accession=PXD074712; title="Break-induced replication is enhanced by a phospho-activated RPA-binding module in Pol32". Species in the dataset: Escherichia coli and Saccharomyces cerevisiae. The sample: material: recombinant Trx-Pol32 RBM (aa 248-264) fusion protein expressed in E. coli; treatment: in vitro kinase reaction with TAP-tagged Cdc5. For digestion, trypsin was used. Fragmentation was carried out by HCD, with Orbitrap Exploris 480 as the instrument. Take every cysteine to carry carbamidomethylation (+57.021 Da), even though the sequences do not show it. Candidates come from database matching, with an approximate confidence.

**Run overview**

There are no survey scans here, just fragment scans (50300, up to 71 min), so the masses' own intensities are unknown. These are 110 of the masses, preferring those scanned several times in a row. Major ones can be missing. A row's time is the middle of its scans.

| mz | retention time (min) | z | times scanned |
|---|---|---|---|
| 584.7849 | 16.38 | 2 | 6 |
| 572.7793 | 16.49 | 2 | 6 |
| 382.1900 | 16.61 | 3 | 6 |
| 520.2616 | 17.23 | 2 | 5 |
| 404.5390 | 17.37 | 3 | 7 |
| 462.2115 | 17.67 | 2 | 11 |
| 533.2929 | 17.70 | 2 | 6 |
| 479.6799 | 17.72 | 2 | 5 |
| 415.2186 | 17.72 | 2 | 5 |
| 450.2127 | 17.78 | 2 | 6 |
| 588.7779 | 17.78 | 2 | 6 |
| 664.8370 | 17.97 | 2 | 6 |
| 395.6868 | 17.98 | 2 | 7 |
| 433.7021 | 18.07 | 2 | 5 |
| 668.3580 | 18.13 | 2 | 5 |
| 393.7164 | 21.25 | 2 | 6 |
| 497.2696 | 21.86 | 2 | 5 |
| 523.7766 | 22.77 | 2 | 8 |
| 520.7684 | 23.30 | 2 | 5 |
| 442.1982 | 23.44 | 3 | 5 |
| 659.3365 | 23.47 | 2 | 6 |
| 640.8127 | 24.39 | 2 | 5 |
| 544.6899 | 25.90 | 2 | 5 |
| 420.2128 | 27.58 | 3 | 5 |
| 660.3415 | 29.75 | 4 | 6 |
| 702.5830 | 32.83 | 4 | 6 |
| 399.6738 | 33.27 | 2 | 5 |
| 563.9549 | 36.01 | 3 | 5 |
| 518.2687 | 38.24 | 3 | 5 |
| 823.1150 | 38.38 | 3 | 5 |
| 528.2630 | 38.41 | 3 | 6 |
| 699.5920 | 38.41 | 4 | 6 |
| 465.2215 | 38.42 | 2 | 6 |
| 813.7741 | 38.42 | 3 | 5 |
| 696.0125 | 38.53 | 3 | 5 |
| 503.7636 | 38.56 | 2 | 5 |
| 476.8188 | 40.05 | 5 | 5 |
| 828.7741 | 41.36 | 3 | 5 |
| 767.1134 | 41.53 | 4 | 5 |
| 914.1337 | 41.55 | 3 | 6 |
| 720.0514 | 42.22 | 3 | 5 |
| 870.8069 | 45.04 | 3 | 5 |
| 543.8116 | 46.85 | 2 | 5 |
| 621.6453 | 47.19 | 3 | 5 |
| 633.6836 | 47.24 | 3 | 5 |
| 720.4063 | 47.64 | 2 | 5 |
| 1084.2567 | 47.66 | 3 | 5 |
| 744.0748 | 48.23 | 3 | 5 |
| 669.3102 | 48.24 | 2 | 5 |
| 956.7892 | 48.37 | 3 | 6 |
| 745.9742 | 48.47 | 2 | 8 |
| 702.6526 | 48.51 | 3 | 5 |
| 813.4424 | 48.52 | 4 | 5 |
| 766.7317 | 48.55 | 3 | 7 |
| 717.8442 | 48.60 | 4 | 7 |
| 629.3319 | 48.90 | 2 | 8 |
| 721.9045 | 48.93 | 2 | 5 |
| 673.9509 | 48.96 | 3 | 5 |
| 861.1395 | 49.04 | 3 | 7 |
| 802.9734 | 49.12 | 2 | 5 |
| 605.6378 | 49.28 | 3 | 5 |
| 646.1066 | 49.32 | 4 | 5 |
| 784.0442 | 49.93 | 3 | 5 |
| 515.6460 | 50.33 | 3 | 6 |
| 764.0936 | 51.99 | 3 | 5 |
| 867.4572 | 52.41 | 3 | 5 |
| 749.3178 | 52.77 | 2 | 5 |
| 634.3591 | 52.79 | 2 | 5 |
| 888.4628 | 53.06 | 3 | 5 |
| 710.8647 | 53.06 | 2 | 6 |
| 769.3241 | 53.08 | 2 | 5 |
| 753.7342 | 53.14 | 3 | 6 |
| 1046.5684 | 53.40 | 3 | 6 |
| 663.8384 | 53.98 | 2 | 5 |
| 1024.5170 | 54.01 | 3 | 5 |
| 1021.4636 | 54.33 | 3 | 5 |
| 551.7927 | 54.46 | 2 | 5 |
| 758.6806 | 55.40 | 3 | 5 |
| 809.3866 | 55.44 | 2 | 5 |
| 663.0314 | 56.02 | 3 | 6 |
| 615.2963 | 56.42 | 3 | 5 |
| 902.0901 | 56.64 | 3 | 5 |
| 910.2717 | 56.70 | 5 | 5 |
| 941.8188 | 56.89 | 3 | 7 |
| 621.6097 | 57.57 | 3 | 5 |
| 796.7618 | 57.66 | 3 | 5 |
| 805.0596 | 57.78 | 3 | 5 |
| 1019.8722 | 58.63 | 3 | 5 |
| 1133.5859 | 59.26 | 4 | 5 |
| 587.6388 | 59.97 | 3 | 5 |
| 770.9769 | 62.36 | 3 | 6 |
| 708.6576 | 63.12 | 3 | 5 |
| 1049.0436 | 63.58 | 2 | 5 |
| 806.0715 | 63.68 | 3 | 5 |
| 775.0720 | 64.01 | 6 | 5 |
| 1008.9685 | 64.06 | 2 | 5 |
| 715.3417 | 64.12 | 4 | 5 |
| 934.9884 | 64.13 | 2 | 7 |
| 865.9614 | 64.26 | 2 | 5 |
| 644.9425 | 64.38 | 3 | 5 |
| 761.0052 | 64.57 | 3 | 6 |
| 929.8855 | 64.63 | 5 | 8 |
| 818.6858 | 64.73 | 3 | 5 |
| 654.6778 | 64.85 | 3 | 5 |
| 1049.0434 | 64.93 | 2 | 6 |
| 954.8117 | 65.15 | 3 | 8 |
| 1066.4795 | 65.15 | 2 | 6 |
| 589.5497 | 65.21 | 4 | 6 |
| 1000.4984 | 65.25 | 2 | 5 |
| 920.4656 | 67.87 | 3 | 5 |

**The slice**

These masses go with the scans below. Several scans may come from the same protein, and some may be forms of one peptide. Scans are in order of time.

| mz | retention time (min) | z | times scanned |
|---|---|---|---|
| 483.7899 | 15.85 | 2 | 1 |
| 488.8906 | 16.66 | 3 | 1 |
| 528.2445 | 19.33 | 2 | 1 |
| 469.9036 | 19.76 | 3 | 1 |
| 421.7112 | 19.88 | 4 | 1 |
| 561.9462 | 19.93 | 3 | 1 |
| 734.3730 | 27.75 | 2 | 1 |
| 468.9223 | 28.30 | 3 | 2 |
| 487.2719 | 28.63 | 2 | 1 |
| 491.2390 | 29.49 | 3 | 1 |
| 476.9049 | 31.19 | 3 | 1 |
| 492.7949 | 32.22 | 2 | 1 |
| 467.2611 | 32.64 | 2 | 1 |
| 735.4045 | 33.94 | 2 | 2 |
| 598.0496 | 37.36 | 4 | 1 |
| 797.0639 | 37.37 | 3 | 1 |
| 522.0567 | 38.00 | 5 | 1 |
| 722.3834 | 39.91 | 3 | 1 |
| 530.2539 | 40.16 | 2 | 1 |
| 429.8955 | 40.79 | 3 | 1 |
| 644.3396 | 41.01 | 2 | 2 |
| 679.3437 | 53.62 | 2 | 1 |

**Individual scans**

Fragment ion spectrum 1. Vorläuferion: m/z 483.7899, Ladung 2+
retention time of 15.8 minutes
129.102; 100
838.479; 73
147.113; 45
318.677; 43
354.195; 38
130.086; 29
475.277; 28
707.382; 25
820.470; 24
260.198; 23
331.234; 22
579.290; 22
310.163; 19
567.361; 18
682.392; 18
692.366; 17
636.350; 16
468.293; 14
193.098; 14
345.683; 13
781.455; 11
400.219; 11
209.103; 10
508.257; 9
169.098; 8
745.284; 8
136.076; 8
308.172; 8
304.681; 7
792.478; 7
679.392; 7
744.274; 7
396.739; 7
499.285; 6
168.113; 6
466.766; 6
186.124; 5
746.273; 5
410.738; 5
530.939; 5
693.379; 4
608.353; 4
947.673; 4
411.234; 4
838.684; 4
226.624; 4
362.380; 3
Rank 1: KGVDVHALK, near certain
Assignments: y1-18 129.102 | y1-17 130.086 | y1 147.113 | b2-18 168.113 | b2-17 169.098 | b2 186.124 | int(HA) 209.103 | y2 260.198 | int(VHA) 308.172 | b6-17^2+ 310.163 | b6^2+ 318.677 | y3 331.234 | b7-17^2+ 345.683 | b7^2+ 354.195 | b4 400.219 | b8^2+ 410.738 | y8-17^2+ 411.234 | y4 468.293 | prec-17^2+ 475.277 | b5 499.285 | y5 567.361 | a6 608.353 | b6 636.350 | a7 679.392 | y6 682.392 | b7 707.382 | y7 781.455 | a8 792.478 | b8 820.470 | y8 838.479

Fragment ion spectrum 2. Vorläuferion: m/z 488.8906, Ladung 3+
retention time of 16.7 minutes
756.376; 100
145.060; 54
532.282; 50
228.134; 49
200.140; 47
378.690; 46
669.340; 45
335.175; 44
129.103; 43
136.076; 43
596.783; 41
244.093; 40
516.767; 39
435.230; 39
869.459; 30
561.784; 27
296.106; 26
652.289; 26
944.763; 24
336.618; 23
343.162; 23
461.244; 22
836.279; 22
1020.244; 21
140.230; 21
Rank 1: SGQCYISHAQTGR, near certain
Assignments: imm. Y 136.076 | b2 145.060 | y6^2+ 335.175 | y7^2+ 378.690 | y8^2+ 435.230 | y4 461.244 | y9^2+ 516.767 | y5 532.282 | y10^2+ 596.783 | y11-17^2+ 652.289 | y6 669.340 | y7 756.376 | y8 869.459

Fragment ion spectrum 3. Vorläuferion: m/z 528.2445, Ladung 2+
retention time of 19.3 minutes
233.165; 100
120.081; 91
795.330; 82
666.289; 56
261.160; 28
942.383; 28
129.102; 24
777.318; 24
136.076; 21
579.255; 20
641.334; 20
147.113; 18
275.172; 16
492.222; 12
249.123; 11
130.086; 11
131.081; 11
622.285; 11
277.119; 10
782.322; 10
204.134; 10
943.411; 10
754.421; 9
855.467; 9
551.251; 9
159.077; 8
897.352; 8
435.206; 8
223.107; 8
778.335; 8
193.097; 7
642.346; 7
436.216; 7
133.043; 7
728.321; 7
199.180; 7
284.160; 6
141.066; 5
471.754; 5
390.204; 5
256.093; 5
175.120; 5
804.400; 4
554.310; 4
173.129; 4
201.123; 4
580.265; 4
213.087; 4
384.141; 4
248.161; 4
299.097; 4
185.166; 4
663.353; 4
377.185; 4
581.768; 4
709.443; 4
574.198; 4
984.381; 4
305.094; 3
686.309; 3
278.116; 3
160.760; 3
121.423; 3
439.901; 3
Rank 1: LFESSGCAGK, near certain
Assignments: imm. F 120.081 | y1-18 129.102 | y1-17 130.086 | imm. C(cam) 133.043 | y1 147.113 | y2 204.134 | a2 233.165 | int(FE-28) 249.123 | b2 261.160 | y3 275.172 | int(FE) 277.119 | int(SGC) 305.094 | b3 390.204 | y4 435.206 | y5 492.222 | y6 579.255 | y7 666.289 | y8-18 777.318 | y8 795.330

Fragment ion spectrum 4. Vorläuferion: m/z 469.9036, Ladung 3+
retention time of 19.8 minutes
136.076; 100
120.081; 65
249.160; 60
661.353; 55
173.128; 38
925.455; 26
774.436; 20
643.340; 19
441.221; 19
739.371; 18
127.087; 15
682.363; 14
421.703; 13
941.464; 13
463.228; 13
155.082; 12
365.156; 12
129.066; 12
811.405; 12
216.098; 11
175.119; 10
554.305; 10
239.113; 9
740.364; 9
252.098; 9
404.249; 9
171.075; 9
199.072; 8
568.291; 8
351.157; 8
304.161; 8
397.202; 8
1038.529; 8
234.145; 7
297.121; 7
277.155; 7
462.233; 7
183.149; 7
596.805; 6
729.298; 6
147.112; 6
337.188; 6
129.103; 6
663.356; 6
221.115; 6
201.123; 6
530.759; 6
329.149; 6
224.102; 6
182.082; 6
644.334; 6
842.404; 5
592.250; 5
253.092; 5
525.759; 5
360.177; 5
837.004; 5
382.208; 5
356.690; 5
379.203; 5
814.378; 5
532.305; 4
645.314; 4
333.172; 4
Rank 1: TNGPLNEQLHER, near certain
Assignments: y1 175.119 | b2-17 199.072 | b2 216.098 | y3^2+ 221.115 | y2 304.161 | y5-17^2+ 333.172 | int(NGPL) 382.208 | y6-18^2+ 397.202 | y3 441.221 | y7^2+ 463.228 | y4 554.305 | y9^2+ 568.291 | y10^2+ 596.805 | y11-17^2+ 645.314 | y5 682.363 | y6 811.405 | y7 925.455 | y8 1038.529

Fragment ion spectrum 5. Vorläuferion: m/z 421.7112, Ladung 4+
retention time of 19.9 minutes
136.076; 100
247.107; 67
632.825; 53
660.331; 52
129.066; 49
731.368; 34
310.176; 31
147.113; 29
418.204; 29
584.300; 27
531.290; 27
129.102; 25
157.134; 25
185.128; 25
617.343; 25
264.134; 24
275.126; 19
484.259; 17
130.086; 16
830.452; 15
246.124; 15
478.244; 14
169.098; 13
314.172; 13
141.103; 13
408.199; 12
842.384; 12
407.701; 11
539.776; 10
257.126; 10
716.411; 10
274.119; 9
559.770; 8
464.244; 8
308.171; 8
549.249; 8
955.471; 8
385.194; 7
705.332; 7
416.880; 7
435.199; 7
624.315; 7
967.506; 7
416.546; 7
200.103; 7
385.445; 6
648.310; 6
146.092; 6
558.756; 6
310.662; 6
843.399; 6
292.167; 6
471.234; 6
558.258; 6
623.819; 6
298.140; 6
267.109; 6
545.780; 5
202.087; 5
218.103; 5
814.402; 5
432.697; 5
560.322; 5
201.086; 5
Rank 1: GAQYPAEHNVGHLYK, near certain
Assignments: b2 129.066 | y1-18 129.102 | y1-17 130.086 | imm. Y 136.076 | int(PA-28) 141.103 | y1 147.113 | int(PA) 169.098 | int(AQ) 200.103 | int(AE) 201.086 | b3 257.126 | int(EH) 267.109 | y2-18 292.167 | int(PAE) 298.140 | int(GHL) 308.171 | y2 310.176 | int(HNVG) 408.199 | int(PAEH) 435.199 | int(GHLY) 471.234 | y8^2+ 484.259 | y9-18^2+ 539.776 | y4 560.322 | y10^2+ 584.300 | y5 617.343 | y11-18^2+ 623.819 | y11-17^2+ 624.315 | y11^2+ 632.825 | int(PAEHNV) 648.310 | y6 716.411 | y7 830.452 | y8 967.506

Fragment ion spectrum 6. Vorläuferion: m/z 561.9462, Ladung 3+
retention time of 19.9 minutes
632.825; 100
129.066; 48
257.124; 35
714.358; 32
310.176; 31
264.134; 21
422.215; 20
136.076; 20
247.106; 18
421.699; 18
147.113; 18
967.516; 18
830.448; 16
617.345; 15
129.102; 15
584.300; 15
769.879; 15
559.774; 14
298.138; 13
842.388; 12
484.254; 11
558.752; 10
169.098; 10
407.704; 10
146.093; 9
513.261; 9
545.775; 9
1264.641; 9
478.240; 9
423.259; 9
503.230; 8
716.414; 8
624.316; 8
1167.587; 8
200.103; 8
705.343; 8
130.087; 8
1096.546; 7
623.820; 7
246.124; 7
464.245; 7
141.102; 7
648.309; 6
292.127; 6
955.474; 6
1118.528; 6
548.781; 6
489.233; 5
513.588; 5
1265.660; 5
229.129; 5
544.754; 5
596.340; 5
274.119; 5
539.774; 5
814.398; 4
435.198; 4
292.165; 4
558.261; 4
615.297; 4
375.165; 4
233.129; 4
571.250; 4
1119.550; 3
Same neutral mass as scan 5, at another charge and at about the same time. Recurring here: that scan's y2, y5, y6, y7, y8, y8^2+, y10^2+ and y11^2+.
Rank 1: GAQYPAEHNVGHLYK, near certain
Assignments: b2 129.066 | y1-18 129.102 | y1-17 130.087 | imm. Y 136.076 | int(PA-28) 141.102 | y1 147.113 | int(PA) 169.098 | int(AQ) 200.103 | a3 229.129 | b3 257.124 | int(QY-28) 264.134 | int(QY) 292.127 | y2-18 292.165 | int(PAE) 298.138 | y2 310.176 | y3 423.259 | int(PAEH) 435.198 | y8^2+ 484.254 | y9-18^2+ 539.774 | y9^2+ 548.781 | b6-17 571.250 | y10^2+ 584.300 | y5 617.345 | y11-18^2+ 623.820 | y11-17^2+ 624.316 | y11^2+ 632.825 | int(PAEHNV) 648.309 | y12-18^2+ 705.343 | y12^2+ 714.358 | y6 716.414 | y13-17^2+ 769.879 | y7 830.448 | y8 967.516 | y9 1096.546 | y10 1167.587 | y11 1264.641

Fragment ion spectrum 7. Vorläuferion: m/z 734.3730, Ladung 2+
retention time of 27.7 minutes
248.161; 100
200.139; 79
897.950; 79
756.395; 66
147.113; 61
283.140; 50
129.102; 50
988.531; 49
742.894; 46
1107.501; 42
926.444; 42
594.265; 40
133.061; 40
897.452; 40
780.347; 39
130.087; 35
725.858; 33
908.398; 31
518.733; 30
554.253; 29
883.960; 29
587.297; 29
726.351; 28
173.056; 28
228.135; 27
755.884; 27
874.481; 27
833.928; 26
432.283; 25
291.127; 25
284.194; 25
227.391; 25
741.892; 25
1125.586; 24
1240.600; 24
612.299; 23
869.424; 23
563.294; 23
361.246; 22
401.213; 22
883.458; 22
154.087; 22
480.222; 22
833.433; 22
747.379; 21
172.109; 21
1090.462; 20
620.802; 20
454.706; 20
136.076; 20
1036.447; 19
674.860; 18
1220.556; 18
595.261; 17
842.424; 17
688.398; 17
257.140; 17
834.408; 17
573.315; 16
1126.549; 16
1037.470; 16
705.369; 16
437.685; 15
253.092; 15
Rank 1: NLDHNWQQALTK, near certain
Assignments: y1-18 129.102 | y1-17 130.087 | y1 147.113 | a2 200.139 | b2 228.135 | y2 248.161 | int(DH) 253.092 | y3 361.246 | y4 432.283 | b7^2+ 454.706 | b4 480.222 | b8^2+ 518.733 | b9^2+ 554.253 | y9^2+ 563.294 | b5 594.265 | y10-17^2+ 612.299 | y10^2+ 620.802 | y6 688.398 | prec-17^2+ 725.858 | b6 780.347 | y7 874.481 | b7 908.398 | y8 988.531 | b8 1036.447 | b9-17 1090.462 | b9 1107.501 | y9 1125.586 | y10 1240.600

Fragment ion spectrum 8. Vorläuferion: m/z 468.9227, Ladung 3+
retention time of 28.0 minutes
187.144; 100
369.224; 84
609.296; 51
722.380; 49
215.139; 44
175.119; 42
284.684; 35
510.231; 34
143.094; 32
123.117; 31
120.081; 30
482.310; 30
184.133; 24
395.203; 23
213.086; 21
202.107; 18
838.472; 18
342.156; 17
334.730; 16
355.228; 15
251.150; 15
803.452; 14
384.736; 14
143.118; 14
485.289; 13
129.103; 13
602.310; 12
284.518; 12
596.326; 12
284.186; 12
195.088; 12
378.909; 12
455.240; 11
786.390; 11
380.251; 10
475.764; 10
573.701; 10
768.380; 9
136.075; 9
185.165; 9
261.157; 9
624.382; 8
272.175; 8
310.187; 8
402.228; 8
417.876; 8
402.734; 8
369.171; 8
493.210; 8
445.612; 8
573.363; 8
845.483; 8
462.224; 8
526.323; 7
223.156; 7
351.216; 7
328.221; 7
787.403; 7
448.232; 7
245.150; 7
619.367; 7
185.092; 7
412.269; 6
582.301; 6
Rank 1: FGHLFPSHLPPR, near certain
Assignments: imm. F 120.081 | y1 175.119 | y2 272.175 | y5^2+ 310.187 | b3 342.156 | y3-18 351.216 | y3 369.224 | y7^2+ 402.228 | b4 455.240 | y8^2+ 475.764 | y4 482.310 | b5 602.310 | y5 619.367 | b7-18 768.380 | b7 786.390 | y7 803.452

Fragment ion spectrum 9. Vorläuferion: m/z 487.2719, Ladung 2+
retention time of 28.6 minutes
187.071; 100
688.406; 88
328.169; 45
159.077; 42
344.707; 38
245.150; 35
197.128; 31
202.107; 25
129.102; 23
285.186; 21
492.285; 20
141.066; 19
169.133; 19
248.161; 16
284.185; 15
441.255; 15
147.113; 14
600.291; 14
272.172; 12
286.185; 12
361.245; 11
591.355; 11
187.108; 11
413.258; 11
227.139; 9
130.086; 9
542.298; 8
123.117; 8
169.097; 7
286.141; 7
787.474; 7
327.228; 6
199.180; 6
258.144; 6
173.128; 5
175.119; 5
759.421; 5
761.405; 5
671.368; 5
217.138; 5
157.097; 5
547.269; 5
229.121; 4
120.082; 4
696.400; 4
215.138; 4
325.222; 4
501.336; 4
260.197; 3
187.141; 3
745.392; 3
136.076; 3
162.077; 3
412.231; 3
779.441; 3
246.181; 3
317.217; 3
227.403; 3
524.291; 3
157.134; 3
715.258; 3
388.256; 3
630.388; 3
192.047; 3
Rank 1: GEVPVMITK, near certain
Assignments: y1-18 129.102 | y1-17 130.086 | y1 147.113 | a2 159.077 | int(VP-28) 169.133 | b2 187.071 | int(VP) 197.128 | int(IT) 215.138 | y2 248.161 | a3 258.144 | b3 286.141 | int(PVM) 328.169 | y6^2+ 344.707 | y3 361.245 | int(PVMI) 441.255 | y4 492.285 | int(PVMIT) 542.298 | y5 591.355 | y6 688.406 | y7 787.474

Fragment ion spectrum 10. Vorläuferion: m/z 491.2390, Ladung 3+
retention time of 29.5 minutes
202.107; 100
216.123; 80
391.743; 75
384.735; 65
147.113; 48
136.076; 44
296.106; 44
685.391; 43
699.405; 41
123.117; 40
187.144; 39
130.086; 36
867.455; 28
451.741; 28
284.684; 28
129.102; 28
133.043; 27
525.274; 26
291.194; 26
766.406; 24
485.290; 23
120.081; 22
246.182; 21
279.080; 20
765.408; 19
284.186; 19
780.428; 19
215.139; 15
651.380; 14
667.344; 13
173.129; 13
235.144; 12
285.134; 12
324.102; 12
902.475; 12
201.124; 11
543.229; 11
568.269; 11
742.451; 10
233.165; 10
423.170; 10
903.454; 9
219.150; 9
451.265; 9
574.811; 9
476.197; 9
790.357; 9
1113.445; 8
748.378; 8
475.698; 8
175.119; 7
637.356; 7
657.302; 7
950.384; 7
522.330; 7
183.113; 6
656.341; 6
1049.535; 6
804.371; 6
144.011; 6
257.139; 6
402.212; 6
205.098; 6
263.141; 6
Rank 1: CYVFHQDYIVK, near certain
Assignments: imm. F 120.081 | y1-18 129.102 | y1-17 130.086 | a1 133.043 | imm. Y 136.076 | y1 147.113 | y2 246.182 | a2 296.106 | b2 324.102 | b3 423.170 | y7^2+ 451.741 | b7^2+ 475.698 | b7^2+ M+1 476.197 | y4 522.330 | y8^2+ 525.274 | y9^2+ 574.811 | y5 637.356 | y10^2+ 656.341 | y6 765.408 | y7 902.475 | b7 950.384 | y8 1049.535 | b8 1113.445

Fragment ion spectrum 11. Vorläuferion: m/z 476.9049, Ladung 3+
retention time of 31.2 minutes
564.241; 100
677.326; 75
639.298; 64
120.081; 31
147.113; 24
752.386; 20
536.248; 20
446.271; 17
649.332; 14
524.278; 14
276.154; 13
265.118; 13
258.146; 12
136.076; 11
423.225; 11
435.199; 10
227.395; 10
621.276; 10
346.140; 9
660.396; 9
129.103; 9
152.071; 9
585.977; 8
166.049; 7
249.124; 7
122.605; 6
Rank 1: YRDEIIDTFEK, near certain
Assignments: imm. F 120.081 | y1-18 129.103 | imm. Y 136.076 | y1 147.113 | int(TF) 249.124 | y2-18 258.146 | y2 276.154 | y3 423.225 | b3 435.199 | y4 524.278 | a4 536.248 | b4 564.241 | y5 639.298 | a5 649.332 | b5 677.326 | y6 752.386

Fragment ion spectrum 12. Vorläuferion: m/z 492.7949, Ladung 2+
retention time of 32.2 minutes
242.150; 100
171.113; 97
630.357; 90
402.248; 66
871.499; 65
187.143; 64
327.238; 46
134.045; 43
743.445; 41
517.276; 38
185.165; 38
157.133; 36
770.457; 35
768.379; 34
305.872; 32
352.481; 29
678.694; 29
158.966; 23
Rank 1: LGALIDAGVR, near certain
Assignments: b2 171.113 | b3 242.150 | y4 402.248 | y5 517.276 | y6 630.357 | y7 743.445 | y9 871.499

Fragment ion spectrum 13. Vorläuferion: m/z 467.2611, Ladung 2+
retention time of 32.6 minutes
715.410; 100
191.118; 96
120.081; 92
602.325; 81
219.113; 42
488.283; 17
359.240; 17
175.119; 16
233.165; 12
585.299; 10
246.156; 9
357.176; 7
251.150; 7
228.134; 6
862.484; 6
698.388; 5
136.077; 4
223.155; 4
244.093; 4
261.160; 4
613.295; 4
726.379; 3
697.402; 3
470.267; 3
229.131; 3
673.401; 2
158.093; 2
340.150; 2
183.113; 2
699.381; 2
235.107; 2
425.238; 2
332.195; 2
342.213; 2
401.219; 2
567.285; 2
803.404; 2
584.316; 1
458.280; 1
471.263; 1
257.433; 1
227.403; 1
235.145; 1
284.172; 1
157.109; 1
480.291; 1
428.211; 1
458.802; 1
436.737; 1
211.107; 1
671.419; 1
Rank 1: AFLNELAR, near certain
Assignments: imm. F 120.081 | y1-18 157.109 | y1-17 158.093 | y1 175.119 | a2 191.118 | b2 219.113 | int(LN) 228.134 | y2-17 229.131 | int(FL-28) 233.165 | int(NE) 244.093 | y2 246.156 | int(FL) 261.160 | b3 332.195 | y3-17 342.213 | int(LNE) 357.176 | y3 359.240 | int(NELA) 428.211 | y4-18 470.267 | y4 488.283 | y5-18 584.316 | y5-17 585.299 | y5 602.325 | y6-18 697.402 | y6-17 698.388 | y6 715.410 | y7 862.484

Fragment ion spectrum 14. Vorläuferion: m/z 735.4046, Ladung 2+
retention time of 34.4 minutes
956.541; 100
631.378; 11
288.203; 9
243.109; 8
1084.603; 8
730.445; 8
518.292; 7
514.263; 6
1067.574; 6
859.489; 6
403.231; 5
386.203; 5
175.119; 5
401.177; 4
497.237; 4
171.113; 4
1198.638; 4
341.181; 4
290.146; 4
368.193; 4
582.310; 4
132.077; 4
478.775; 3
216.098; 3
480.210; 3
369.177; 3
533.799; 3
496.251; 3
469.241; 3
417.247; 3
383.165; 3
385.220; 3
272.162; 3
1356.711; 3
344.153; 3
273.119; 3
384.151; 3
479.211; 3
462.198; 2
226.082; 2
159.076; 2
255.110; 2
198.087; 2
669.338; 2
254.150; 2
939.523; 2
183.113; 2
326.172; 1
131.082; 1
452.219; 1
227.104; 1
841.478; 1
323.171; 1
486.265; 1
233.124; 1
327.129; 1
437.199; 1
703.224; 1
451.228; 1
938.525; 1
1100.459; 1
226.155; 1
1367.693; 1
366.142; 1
Rank 1: IGTNQPEVLTEIR, near certain
Assignments: int(GT-28) 131.082 | int(GT) 159.076 | b2 171.113 | y1 175.119 | int(TN-18) 198.087 | int(TN) 216.098 | int(PE) 227.104 | int(NQ) 243.109 | b3-18 254.150 | int(GTN-18) 255.110 | b3 272.162 | int(GTN) 273.119 | y2 288.203 | int(PEV) 326.172 | b4-18 368.193 | b4-17 369.177 | b4 386.203 | int(GTNQ) 401.177 | y3 417.247 | y8^2+ 478.775 | a5 486.265 | b5-18 496.251 | b5-17 497.237 | b5 514.263 | y4 518.292 | y9-18^2+ 533.799 | y5 631.378 | y6 730.445 | y7-18 841.478 | y7 859.489 | y8-18 938.525 | y8-17 939.523 | y8 956.541 | y9-17 1067.574 | y9 1084.603 | y10 1198.638 | y12 1356.711

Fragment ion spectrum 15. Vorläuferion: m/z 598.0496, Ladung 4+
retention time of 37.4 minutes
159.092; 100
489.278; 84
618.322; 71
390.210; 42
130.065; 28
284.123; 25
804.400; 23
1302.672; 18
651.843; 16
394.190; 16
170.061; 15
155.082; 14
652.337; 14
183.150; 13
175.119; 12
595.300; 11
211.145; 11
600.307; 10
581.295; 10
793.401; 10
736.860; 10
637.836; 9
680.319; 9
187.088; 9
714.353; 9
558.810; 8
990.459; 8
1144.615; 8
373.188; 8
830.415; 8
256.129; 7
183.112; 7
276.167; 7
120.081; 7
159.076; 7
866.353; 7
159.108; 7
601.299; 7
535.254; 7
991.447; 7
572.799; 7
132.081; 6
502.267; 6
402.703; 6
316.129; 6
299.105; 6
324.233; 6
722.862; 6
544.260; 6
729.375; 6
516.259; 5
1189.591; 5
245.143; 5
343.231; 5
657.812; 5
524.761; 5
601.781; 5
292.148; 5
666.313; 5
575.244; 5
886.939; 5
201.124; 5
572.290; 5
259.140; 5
Rank 1: ASPHDDDKPILLPGEWEVNTR, near certain
Assignments: int(PG) 155.082 | b2 159.076 | imm. W 159.092 | y1 175.119 | int(PI-28) 183.150 | int(PI) 211.145 | y4^2+ 245.143 | b3 256.129 | y2-17 259.140 | y2 276.167 | int(PGE) 284.123 | int(EW) 316.129 | y3-17 373.188 | y3 390.210 | y6-17^2+ 394.190 | y6^2+ 402.703 | y4 489.278 | y9-18^2+ 535.254 | y9^2+ 544.260 | b11^2+ 595.300 | y5-18 600.307 | y5-17 601.299 | y5 618.322 | b12^2+ 651.843 | b15^2+ 793.401 | y6 804.400 | b8 866.353 | y8 990.459 | b11 1189.591 | b12 1302.672

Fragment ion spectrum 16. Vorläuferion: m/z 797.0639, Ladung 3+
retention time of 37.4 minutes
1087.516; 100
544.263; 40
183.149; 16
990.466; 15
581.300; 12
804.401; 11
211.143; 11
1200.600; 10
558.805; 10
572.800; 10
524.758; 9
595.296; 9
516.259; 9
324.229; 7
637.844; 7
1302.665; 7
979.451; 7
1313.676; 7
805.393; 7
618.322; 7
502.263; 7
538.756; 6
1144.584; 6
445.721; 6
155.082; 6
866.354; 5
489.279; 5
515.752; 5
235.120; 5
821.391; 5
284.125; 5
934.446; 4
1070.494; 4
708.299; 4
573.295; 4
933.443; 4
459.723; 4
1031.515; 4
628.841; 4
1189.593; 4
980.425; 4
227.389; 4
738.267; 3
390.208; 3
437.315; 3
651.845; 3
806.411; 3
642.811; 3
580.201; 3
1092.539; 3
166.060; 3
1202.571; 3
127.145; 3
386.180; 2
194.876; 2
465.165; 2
The same neutral mass as scan 15, at another charge and at about the same time. Shared peaks include that scan's b12, b12^2+, y3, y4, y5, y6, y8 and y9^2+.
Rank 1: ASPHDDDKPILLPGEWEVNTR, near certain
Assignments: int(PG) 155.082 | int(PI-28) 183.149 | int(PI) 211.143 | int(PH) 235.120 | int(PGE) 284.125 | int(PIL) 324.229 | y3 390.208 | int(PILL) 437.315 | y4 489.279 | b10^2+ 538.756 | y9^2+ 544.263 | int(PHDDD) 580.201 | b11^2+ 595.296 | y5 618.322 | b12^2+ 651.845 | int(PHDDDK) 708.299 | b7 738.267 | y6 804.401 | b8 866.354 | y7 933.443 | y7 M+1 934.446 | y8 990.466 | y9-17 1070.494 | y9 1087.516 | b11 1189.593 | y10 1200.600 | b12 1302.665 | y11 1313.676

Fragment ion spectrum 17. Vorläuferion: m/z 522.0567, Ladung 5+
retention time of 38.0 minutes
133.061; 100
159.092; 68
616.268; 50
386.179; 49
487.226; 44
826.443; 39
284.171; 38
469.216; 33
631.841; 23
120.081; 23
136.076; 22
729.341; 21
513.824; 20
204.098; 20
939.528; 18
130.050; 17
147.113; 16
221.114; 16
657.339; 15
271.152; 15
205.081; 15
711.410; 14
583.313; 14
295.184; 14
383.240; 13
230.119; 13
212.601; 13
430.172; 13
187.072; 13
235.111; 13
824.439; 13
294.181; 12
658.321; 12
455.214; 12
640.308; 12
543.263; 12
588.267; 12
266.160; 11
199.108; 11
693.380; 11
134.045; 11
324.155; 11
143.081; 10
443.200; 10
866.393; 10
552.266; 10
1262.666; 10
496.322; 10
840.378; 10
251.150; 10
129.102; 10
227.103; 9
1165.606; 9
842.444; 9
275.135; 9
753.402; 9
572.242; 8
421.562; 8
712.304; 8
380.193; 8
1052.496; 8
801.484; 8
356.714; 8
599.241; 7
Rank 1: RNDTEWYEHLPPEIDSQLVHK, near certain
Assignments: y1-18 129.102 | imm. Y 136.076 | y1 147.113 | imm. W 159.092 | int(PE-28) 199.108 | int(PE) 227.103 | b4-18^2+ 235.111 | int(HL) 251.150 | y2-18 266.160 | b2 271.152 | y2 284.171 | int(PPE) 324.155 | int(EHL) 380.193 | y3 383.240 | b3 386.179 | y11^3+ 421.562 | int(YEH) 430.172 | int(PEID) 455.214 | b4-18 469.216 | b4 487.226 | y4 496.322 | int(PPEID) 552.266 | y10^2+ 583.313 | b5-17 599.241 | b5 616.268 | y11^2+ 631.841 | y6 711.410 | y7 826.443 | y8 939.528 | y10 1165.606 | y11 1262.666

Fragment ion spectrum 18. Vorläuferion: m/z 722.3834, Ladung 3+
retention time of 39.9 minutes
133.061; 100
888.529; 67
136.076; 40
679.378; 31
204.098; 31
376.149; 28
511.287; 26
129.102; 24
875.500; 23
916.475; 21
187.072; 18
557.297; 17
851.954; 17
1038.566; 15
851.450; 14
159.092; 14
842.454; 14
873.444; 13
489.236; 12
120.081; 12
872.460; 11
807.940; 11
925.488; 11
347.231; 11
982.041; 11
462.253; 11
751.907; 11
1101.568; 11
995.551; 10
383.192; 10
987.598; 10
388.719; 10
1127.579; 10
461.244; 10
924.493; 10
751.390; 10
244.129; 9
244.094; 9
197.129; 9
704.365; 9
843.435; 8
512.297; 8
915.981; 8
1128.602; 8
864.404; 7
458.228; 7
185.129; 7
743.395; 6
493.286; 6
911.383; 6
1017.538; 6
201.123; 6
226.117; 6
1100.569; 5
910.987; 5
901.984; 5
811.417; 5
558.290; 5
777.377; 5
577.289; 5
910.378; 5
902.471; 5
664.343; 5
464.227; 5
Rank 1: KPVADPAPVYPQTHLSFLAN, near certain
Assignments: imm. F 120.081 | y1 133.061 | imm. Y 136.076 | int(LA) 185.129 | y2-17 187.072 | int(PV) 197.129 | int(LS) 201.123 | y2 204.098 | int(PQ) 226.117 | int(PVAD) 383.192 | b8^2+ 388.719 | int(PQTH) 464.227 | b5 511.287 | int(PQTHLS) 664.343 | b7 679.378 | b14^2+ 751.390 | b15^2+ 807.940 | b16-18^2+ 842.454 | b16^2+ 851.450 | b16^2+ M+1 851.954 | b9 875.500 | y8 902.471 | b17-18^2+ 915.981 | b17-17^2+ 916.475 | b10 1038.566 | y10 1127.579

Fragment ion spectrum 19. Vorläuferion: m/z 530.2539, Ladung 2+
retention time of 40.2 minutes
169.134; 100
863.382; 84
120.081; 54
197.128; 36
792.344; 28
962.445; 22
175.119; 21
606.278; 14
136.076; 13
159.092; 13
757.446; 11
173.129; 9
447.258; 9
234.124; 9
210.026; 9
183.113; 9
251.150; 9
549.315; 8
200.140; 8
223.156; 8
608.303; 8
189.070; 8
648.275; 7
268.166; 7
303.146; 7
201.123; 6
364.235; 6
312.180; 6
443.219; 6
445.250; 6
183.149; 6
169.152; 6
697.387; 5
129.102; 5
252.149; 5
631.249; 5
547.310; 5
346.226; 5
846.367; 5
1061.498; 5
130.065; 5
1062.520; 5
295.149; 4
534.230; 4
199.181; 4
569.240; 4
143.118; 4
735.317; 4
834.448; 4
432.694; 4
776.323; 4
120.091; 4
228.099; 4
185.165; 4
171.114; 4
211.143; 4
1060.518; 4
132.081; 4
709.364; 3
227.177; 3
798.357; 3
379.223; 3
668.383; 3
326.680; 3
Rank 1: PVAGEYMHR, near certain
Assignments: imm. Y 136.076 | int(VA-28) 143.118 | a2 169.134 | int(VA) 171.114 | y1 175.119 | b2 197.128 | b3 268.166 | y2-17 295.149 | y2 312.180 | y3 443.219 | y4 606.278 | y5 735.317 | y6 792.344 | y7-17 846.367 | y7 863.382 | y8 962.445

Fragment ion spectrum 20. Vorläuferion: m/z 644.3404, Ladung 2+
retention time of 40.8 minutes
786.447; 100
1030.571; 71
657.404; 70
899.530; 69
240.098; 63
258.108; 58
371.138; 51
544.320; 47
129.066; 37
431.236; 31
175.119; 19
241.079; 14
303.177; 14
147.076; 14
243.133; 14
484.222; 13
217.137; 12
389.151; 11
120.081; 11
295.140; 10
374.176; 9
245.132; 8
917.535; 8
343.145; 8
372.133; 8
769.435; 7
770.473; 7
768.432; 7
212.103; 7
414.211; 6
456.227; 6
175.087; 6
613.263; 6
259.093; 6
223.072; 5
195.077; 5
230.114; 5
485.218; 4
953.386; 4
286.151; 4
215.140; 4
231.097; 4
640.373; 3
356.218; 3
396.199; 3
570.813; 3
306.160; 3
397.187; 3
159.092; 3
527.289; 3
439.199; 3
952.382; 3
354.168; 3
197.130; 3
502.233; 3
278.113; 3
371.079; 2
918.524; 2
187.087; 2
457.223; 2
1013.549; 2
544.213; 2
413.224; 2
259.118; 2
Rank 1: EQMLELLQQR, near certain
Assignments: y1 175.119 | int(LE-28) 215.140 | int(ML-28) 217.137 | a2 230.114 | b2-18 240.098 | b2-17 241.079 | int(LE) 243.133 | int(ML) 245.132 | b2 258.108 | y2-17 286.151 | y2 303.177 | int(LEL) 356.218 | b3-18 371.138 | int(MLE) 374.176 | b3 389.151 | y3-18 413.224 | y3-17 414.211 | y3 431.236 | b4-18 484.222 | b4 502.233 | y4-17 527.289 | y4 544.320 | y9-18^2+ 570.813 | b5-18 613.263 | y5-17 640.373 | y5 657.404 | y6-18 768.432 | y6 786.447 | y7 899.530 | y8-17 1013.549 | y8 1030.571

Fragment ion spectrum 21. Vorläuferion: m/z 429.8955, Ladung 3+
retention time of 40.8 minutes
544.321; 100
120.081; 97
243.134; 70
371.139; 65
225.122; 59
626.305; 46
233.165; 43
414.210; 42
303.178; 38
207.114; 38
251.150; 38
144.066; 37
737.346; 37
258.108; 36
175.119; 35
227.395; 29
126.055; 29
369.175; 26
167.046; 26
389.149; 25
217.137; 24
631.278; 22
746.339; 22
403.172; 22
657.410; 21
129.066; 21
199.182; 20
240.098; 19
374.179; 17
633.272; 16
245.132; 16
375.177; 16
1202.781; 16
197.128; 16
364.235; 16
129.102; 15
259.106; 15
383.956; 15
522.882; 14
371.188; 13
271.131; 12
The same neutral mass as scan 20, at another charge and at about the same time. The peaks in common include that scan's b2, b3, y1, y2, y4 and y5.
Rank 1: EQMLELLQQR, near certain
Assignments: y1 175.119 | b2-18 240.098 | b2 258.108 | y2 303.178 | b3-18 371.139 | b3 389.149 | y3-17 414.210 | y4 544.321 | b5 631.278 | y5 657.410

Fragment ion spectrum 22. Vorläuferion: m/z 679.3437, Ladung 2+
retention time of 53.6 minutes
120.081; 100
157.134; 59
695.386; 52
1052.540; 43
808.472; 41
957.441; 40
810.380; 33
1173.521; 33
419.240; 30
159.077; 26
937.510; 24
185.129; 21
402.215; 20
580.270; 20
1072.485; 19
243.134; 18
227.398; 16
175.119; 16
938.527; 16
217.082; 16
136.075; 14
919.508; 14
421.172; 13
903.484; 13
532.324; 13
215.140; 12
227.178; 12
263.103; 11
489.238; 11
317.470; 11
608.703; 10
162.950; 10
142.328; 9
Rank 1: TGFDEIYLPFR, near certain
Assignments: imm. F 120.081 | imm. Y 136.075 | b2 159.077 | y1 175.119 | int(EI-28) 215.140 | int(EI) 243.134 | int(FD) 263.103 | y3-17 402.215 | y3 419.240 | b4 421.172 | y4 532.324 | y5 695.386 | y6 808.472 | y7-18 919.508 | y7 937.510 | y8 1052.540

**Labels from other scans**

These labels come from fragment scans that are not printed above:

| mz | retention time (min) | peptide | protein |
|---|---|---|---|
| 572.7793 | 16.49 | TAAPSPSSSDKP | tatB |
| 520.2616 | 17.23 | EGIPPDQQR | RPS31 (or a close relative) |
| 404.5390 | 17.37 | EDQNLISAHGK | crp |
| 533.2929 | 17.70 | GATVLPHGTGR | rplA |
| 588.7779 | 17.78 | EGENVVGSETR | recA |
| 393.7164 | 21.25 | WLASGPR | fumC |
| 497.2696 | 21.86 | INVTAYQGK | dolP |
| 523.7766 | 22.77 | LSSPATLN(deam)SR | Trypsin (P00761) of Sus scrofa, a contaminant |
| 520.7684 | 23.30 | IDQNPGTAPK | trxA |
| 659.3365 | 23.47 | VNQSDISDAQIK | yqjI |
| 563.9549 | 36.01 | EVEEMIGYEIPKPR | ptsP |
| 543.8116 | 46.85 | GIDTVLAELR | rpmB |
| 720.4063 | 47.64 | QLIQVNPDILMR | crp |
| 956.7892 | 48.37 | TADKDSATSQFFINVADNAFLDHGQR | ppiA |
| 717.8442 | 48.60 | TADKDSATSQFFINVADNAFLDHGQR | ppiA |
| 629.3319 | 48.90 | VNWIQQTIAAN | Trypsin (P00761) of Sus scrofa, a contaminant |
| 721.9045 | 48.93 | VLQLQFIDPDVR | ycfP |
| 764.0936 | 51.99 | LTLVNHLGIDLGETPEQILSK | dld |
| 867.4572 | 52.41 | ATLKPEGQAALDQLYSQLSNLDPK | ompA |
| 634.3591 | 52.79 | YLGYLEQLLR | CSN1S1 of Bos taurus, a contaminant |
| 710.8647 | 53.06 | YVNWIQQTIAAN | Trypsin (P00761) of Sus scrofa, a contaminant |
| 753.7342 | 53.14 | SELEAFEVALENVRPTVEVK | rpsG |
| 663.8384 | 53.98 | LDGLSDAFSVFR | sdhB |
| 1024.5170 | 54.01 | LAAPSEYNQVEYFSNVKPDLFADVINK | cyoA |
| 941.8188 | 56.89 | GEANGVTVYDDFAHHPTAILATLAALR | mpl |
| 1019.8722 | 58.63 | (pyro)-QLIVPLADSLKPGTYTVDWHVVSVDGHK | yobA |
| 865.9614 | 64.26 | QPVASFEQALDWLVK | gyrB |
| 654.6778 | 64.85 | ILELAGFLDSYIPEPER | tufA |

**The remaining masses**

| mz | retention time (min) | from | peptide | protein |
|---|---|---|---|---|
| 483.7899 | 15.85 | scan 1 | KGVDVHALK | dld |
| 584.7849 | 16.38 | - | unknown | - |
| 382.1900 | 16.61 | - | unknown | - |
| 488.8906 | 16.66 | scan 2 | SGQCYISHAQTGR | rlhA |
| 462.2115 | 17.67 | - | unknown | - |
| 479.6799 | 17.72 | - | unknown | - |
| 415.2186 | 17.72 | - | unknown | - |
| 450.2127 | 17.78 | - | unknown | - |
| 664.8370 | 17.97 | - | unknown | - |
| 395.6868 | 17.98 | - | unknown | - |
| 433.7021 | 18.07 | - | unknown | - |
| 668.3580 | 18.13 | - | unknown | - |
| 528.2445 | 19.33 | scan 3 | LFESSGCAGK | dld |
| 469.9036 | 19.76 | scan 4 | TNGPLNEQLHER | yghU |
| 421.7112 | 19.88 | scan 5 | GAQYPAEHNVGHLYK | dld |
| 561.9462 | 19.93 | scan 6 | GAQYPAEHNVGHLYK | dld |
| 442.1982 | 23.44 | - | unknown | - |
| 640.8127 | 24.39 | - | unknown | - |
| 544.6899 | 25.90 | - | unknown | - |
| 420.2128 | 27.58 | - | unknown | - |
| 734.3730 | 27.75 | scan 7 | NLDHNWQQALTK | rlhA |
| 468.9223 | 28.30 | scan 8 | FGHLFPSHLPPR | dld |
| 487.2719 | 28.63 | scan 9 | GEVPVMITK | rlhA |
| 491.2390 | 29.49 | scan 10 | CYVFHQDYIVK | dld |
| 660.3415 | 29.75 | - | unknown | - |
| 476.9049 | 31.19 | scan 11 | YRDEIIDTFEK | Integrase (Q7DB95) |
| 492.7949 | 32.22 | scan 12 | LGALIDAGVR | rlhA |
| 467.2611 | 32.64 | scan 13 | AFLNELAR | dld |
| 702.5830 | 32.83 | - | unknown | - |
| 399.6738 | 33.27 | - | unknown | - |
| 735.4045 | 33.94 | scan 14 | IGTNQPEVLTEIR | dld |
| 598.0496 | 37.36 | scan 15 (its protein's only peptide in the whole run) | ASPHDDDKPILLPGEWEVNTR | hcxB (rests on one peptide) |
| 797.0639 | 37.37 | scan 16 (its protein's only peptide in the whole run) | ASPHDDDKPILLPGEWEVNTR | hcxB (rests on one peptide) |
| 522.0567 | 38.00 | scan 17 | RNDTEWYEHLPPEIDSQLVHK | dld |
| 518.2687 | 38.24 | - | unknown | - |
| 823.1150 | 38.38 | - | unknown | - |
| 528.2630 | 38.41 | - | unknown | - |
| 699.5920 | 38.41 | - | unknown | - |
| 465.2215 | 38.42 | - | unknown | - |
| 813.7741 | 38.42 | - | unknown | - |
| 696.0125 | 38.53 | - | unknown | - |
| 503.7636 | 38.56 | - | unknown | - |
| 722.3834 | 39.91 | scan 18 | KPVADPAPVYPQTHLSFLAN | rlhA |
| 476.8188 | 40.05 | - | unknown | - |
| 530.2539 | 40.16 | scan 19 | PVAGEYMHR | dld |
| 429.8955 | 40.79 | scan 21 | EQMLELLQQR | dld |
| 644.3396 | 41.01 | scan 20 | EQMLELLQQR | dld |
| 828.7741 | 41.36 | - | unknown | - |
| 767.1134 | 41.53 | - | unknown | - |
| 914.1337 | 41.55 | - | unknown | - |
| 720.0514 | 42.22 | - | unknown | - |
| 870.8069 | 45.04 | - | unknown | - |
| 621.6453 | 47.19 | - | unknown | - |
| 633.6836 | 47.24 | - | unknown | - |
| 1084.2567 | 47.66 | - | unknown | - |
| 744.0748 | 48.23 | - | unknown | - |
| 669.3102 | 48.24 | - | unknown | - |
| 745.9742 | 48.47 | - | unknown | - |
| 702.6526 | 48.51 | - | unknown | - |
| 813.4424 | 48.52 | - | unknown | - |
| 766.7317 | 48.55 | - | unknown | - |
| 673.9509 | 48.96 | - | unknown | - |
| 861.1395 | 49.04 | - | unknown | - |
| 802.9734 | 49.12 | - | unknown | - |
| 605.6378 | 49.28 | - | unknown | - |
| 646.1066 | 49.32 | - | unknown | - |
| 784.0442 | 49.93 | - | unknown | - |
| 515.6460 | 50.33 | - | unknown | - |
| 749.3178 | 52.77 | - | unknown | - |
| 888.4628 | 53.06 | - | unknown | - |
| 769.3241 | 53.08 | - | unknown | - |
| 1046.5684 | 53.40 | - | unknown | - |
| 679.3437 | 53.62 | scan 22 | TGFDEIYLPFR | aegA |
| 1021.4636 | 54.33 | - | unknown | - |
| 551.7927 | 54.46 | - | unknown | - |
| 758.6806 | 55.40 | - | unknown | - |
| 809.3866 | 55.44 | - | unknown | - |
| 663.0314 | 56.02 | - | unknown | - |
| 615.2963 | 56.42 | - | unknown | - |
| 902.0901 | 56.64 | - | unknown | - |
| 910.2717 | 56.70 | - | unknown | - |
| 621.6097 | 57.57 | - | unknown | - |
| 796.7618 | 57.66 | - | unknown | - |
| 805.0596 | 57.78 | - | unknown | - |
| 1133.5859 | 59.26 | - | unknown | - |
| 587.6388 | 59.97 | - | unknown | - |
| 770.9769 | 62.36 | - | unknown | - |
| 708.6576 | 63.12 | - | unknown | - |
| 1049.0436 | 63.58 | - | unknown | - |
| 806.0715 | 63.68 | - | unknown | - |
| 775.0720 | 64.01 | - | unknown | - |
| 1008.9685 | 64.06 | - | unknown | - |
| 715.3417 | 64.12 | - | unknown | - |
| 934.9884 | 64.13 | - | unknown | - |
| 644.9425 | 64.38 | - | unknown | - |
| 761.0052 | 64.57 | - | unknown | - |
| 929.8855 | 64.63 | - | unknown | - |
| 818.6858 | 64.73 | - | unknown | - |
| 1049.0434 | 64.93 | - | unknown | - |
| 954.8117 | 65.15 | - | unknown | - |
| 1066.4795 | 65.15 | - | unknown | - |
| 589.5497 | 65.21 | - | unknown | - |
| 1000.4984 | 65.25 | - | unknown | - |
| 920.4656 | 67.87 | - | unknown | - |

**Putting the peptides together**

- Scans 1, 3, 5, 6, 8, 10, 13, 14, 17, 19, 20 and 21: 10 peptides of Quinone-dependent D-lactate dehydrogenase (dld, P06149). These scans cover residues 11-18, 250-259, 281-293, 304-312, 369-380, 464-484 and 492-536 of its 571 residues.
- Scans 2, 7, 9, 12 and 18: 5 peptides of 23S rRNA 5-hydroxycytidine C2501 synthase (rlhA, P76104). These scans cover residues 173-185, 228-237, 393-404, 514-533 and 562-570 of its 653 residues.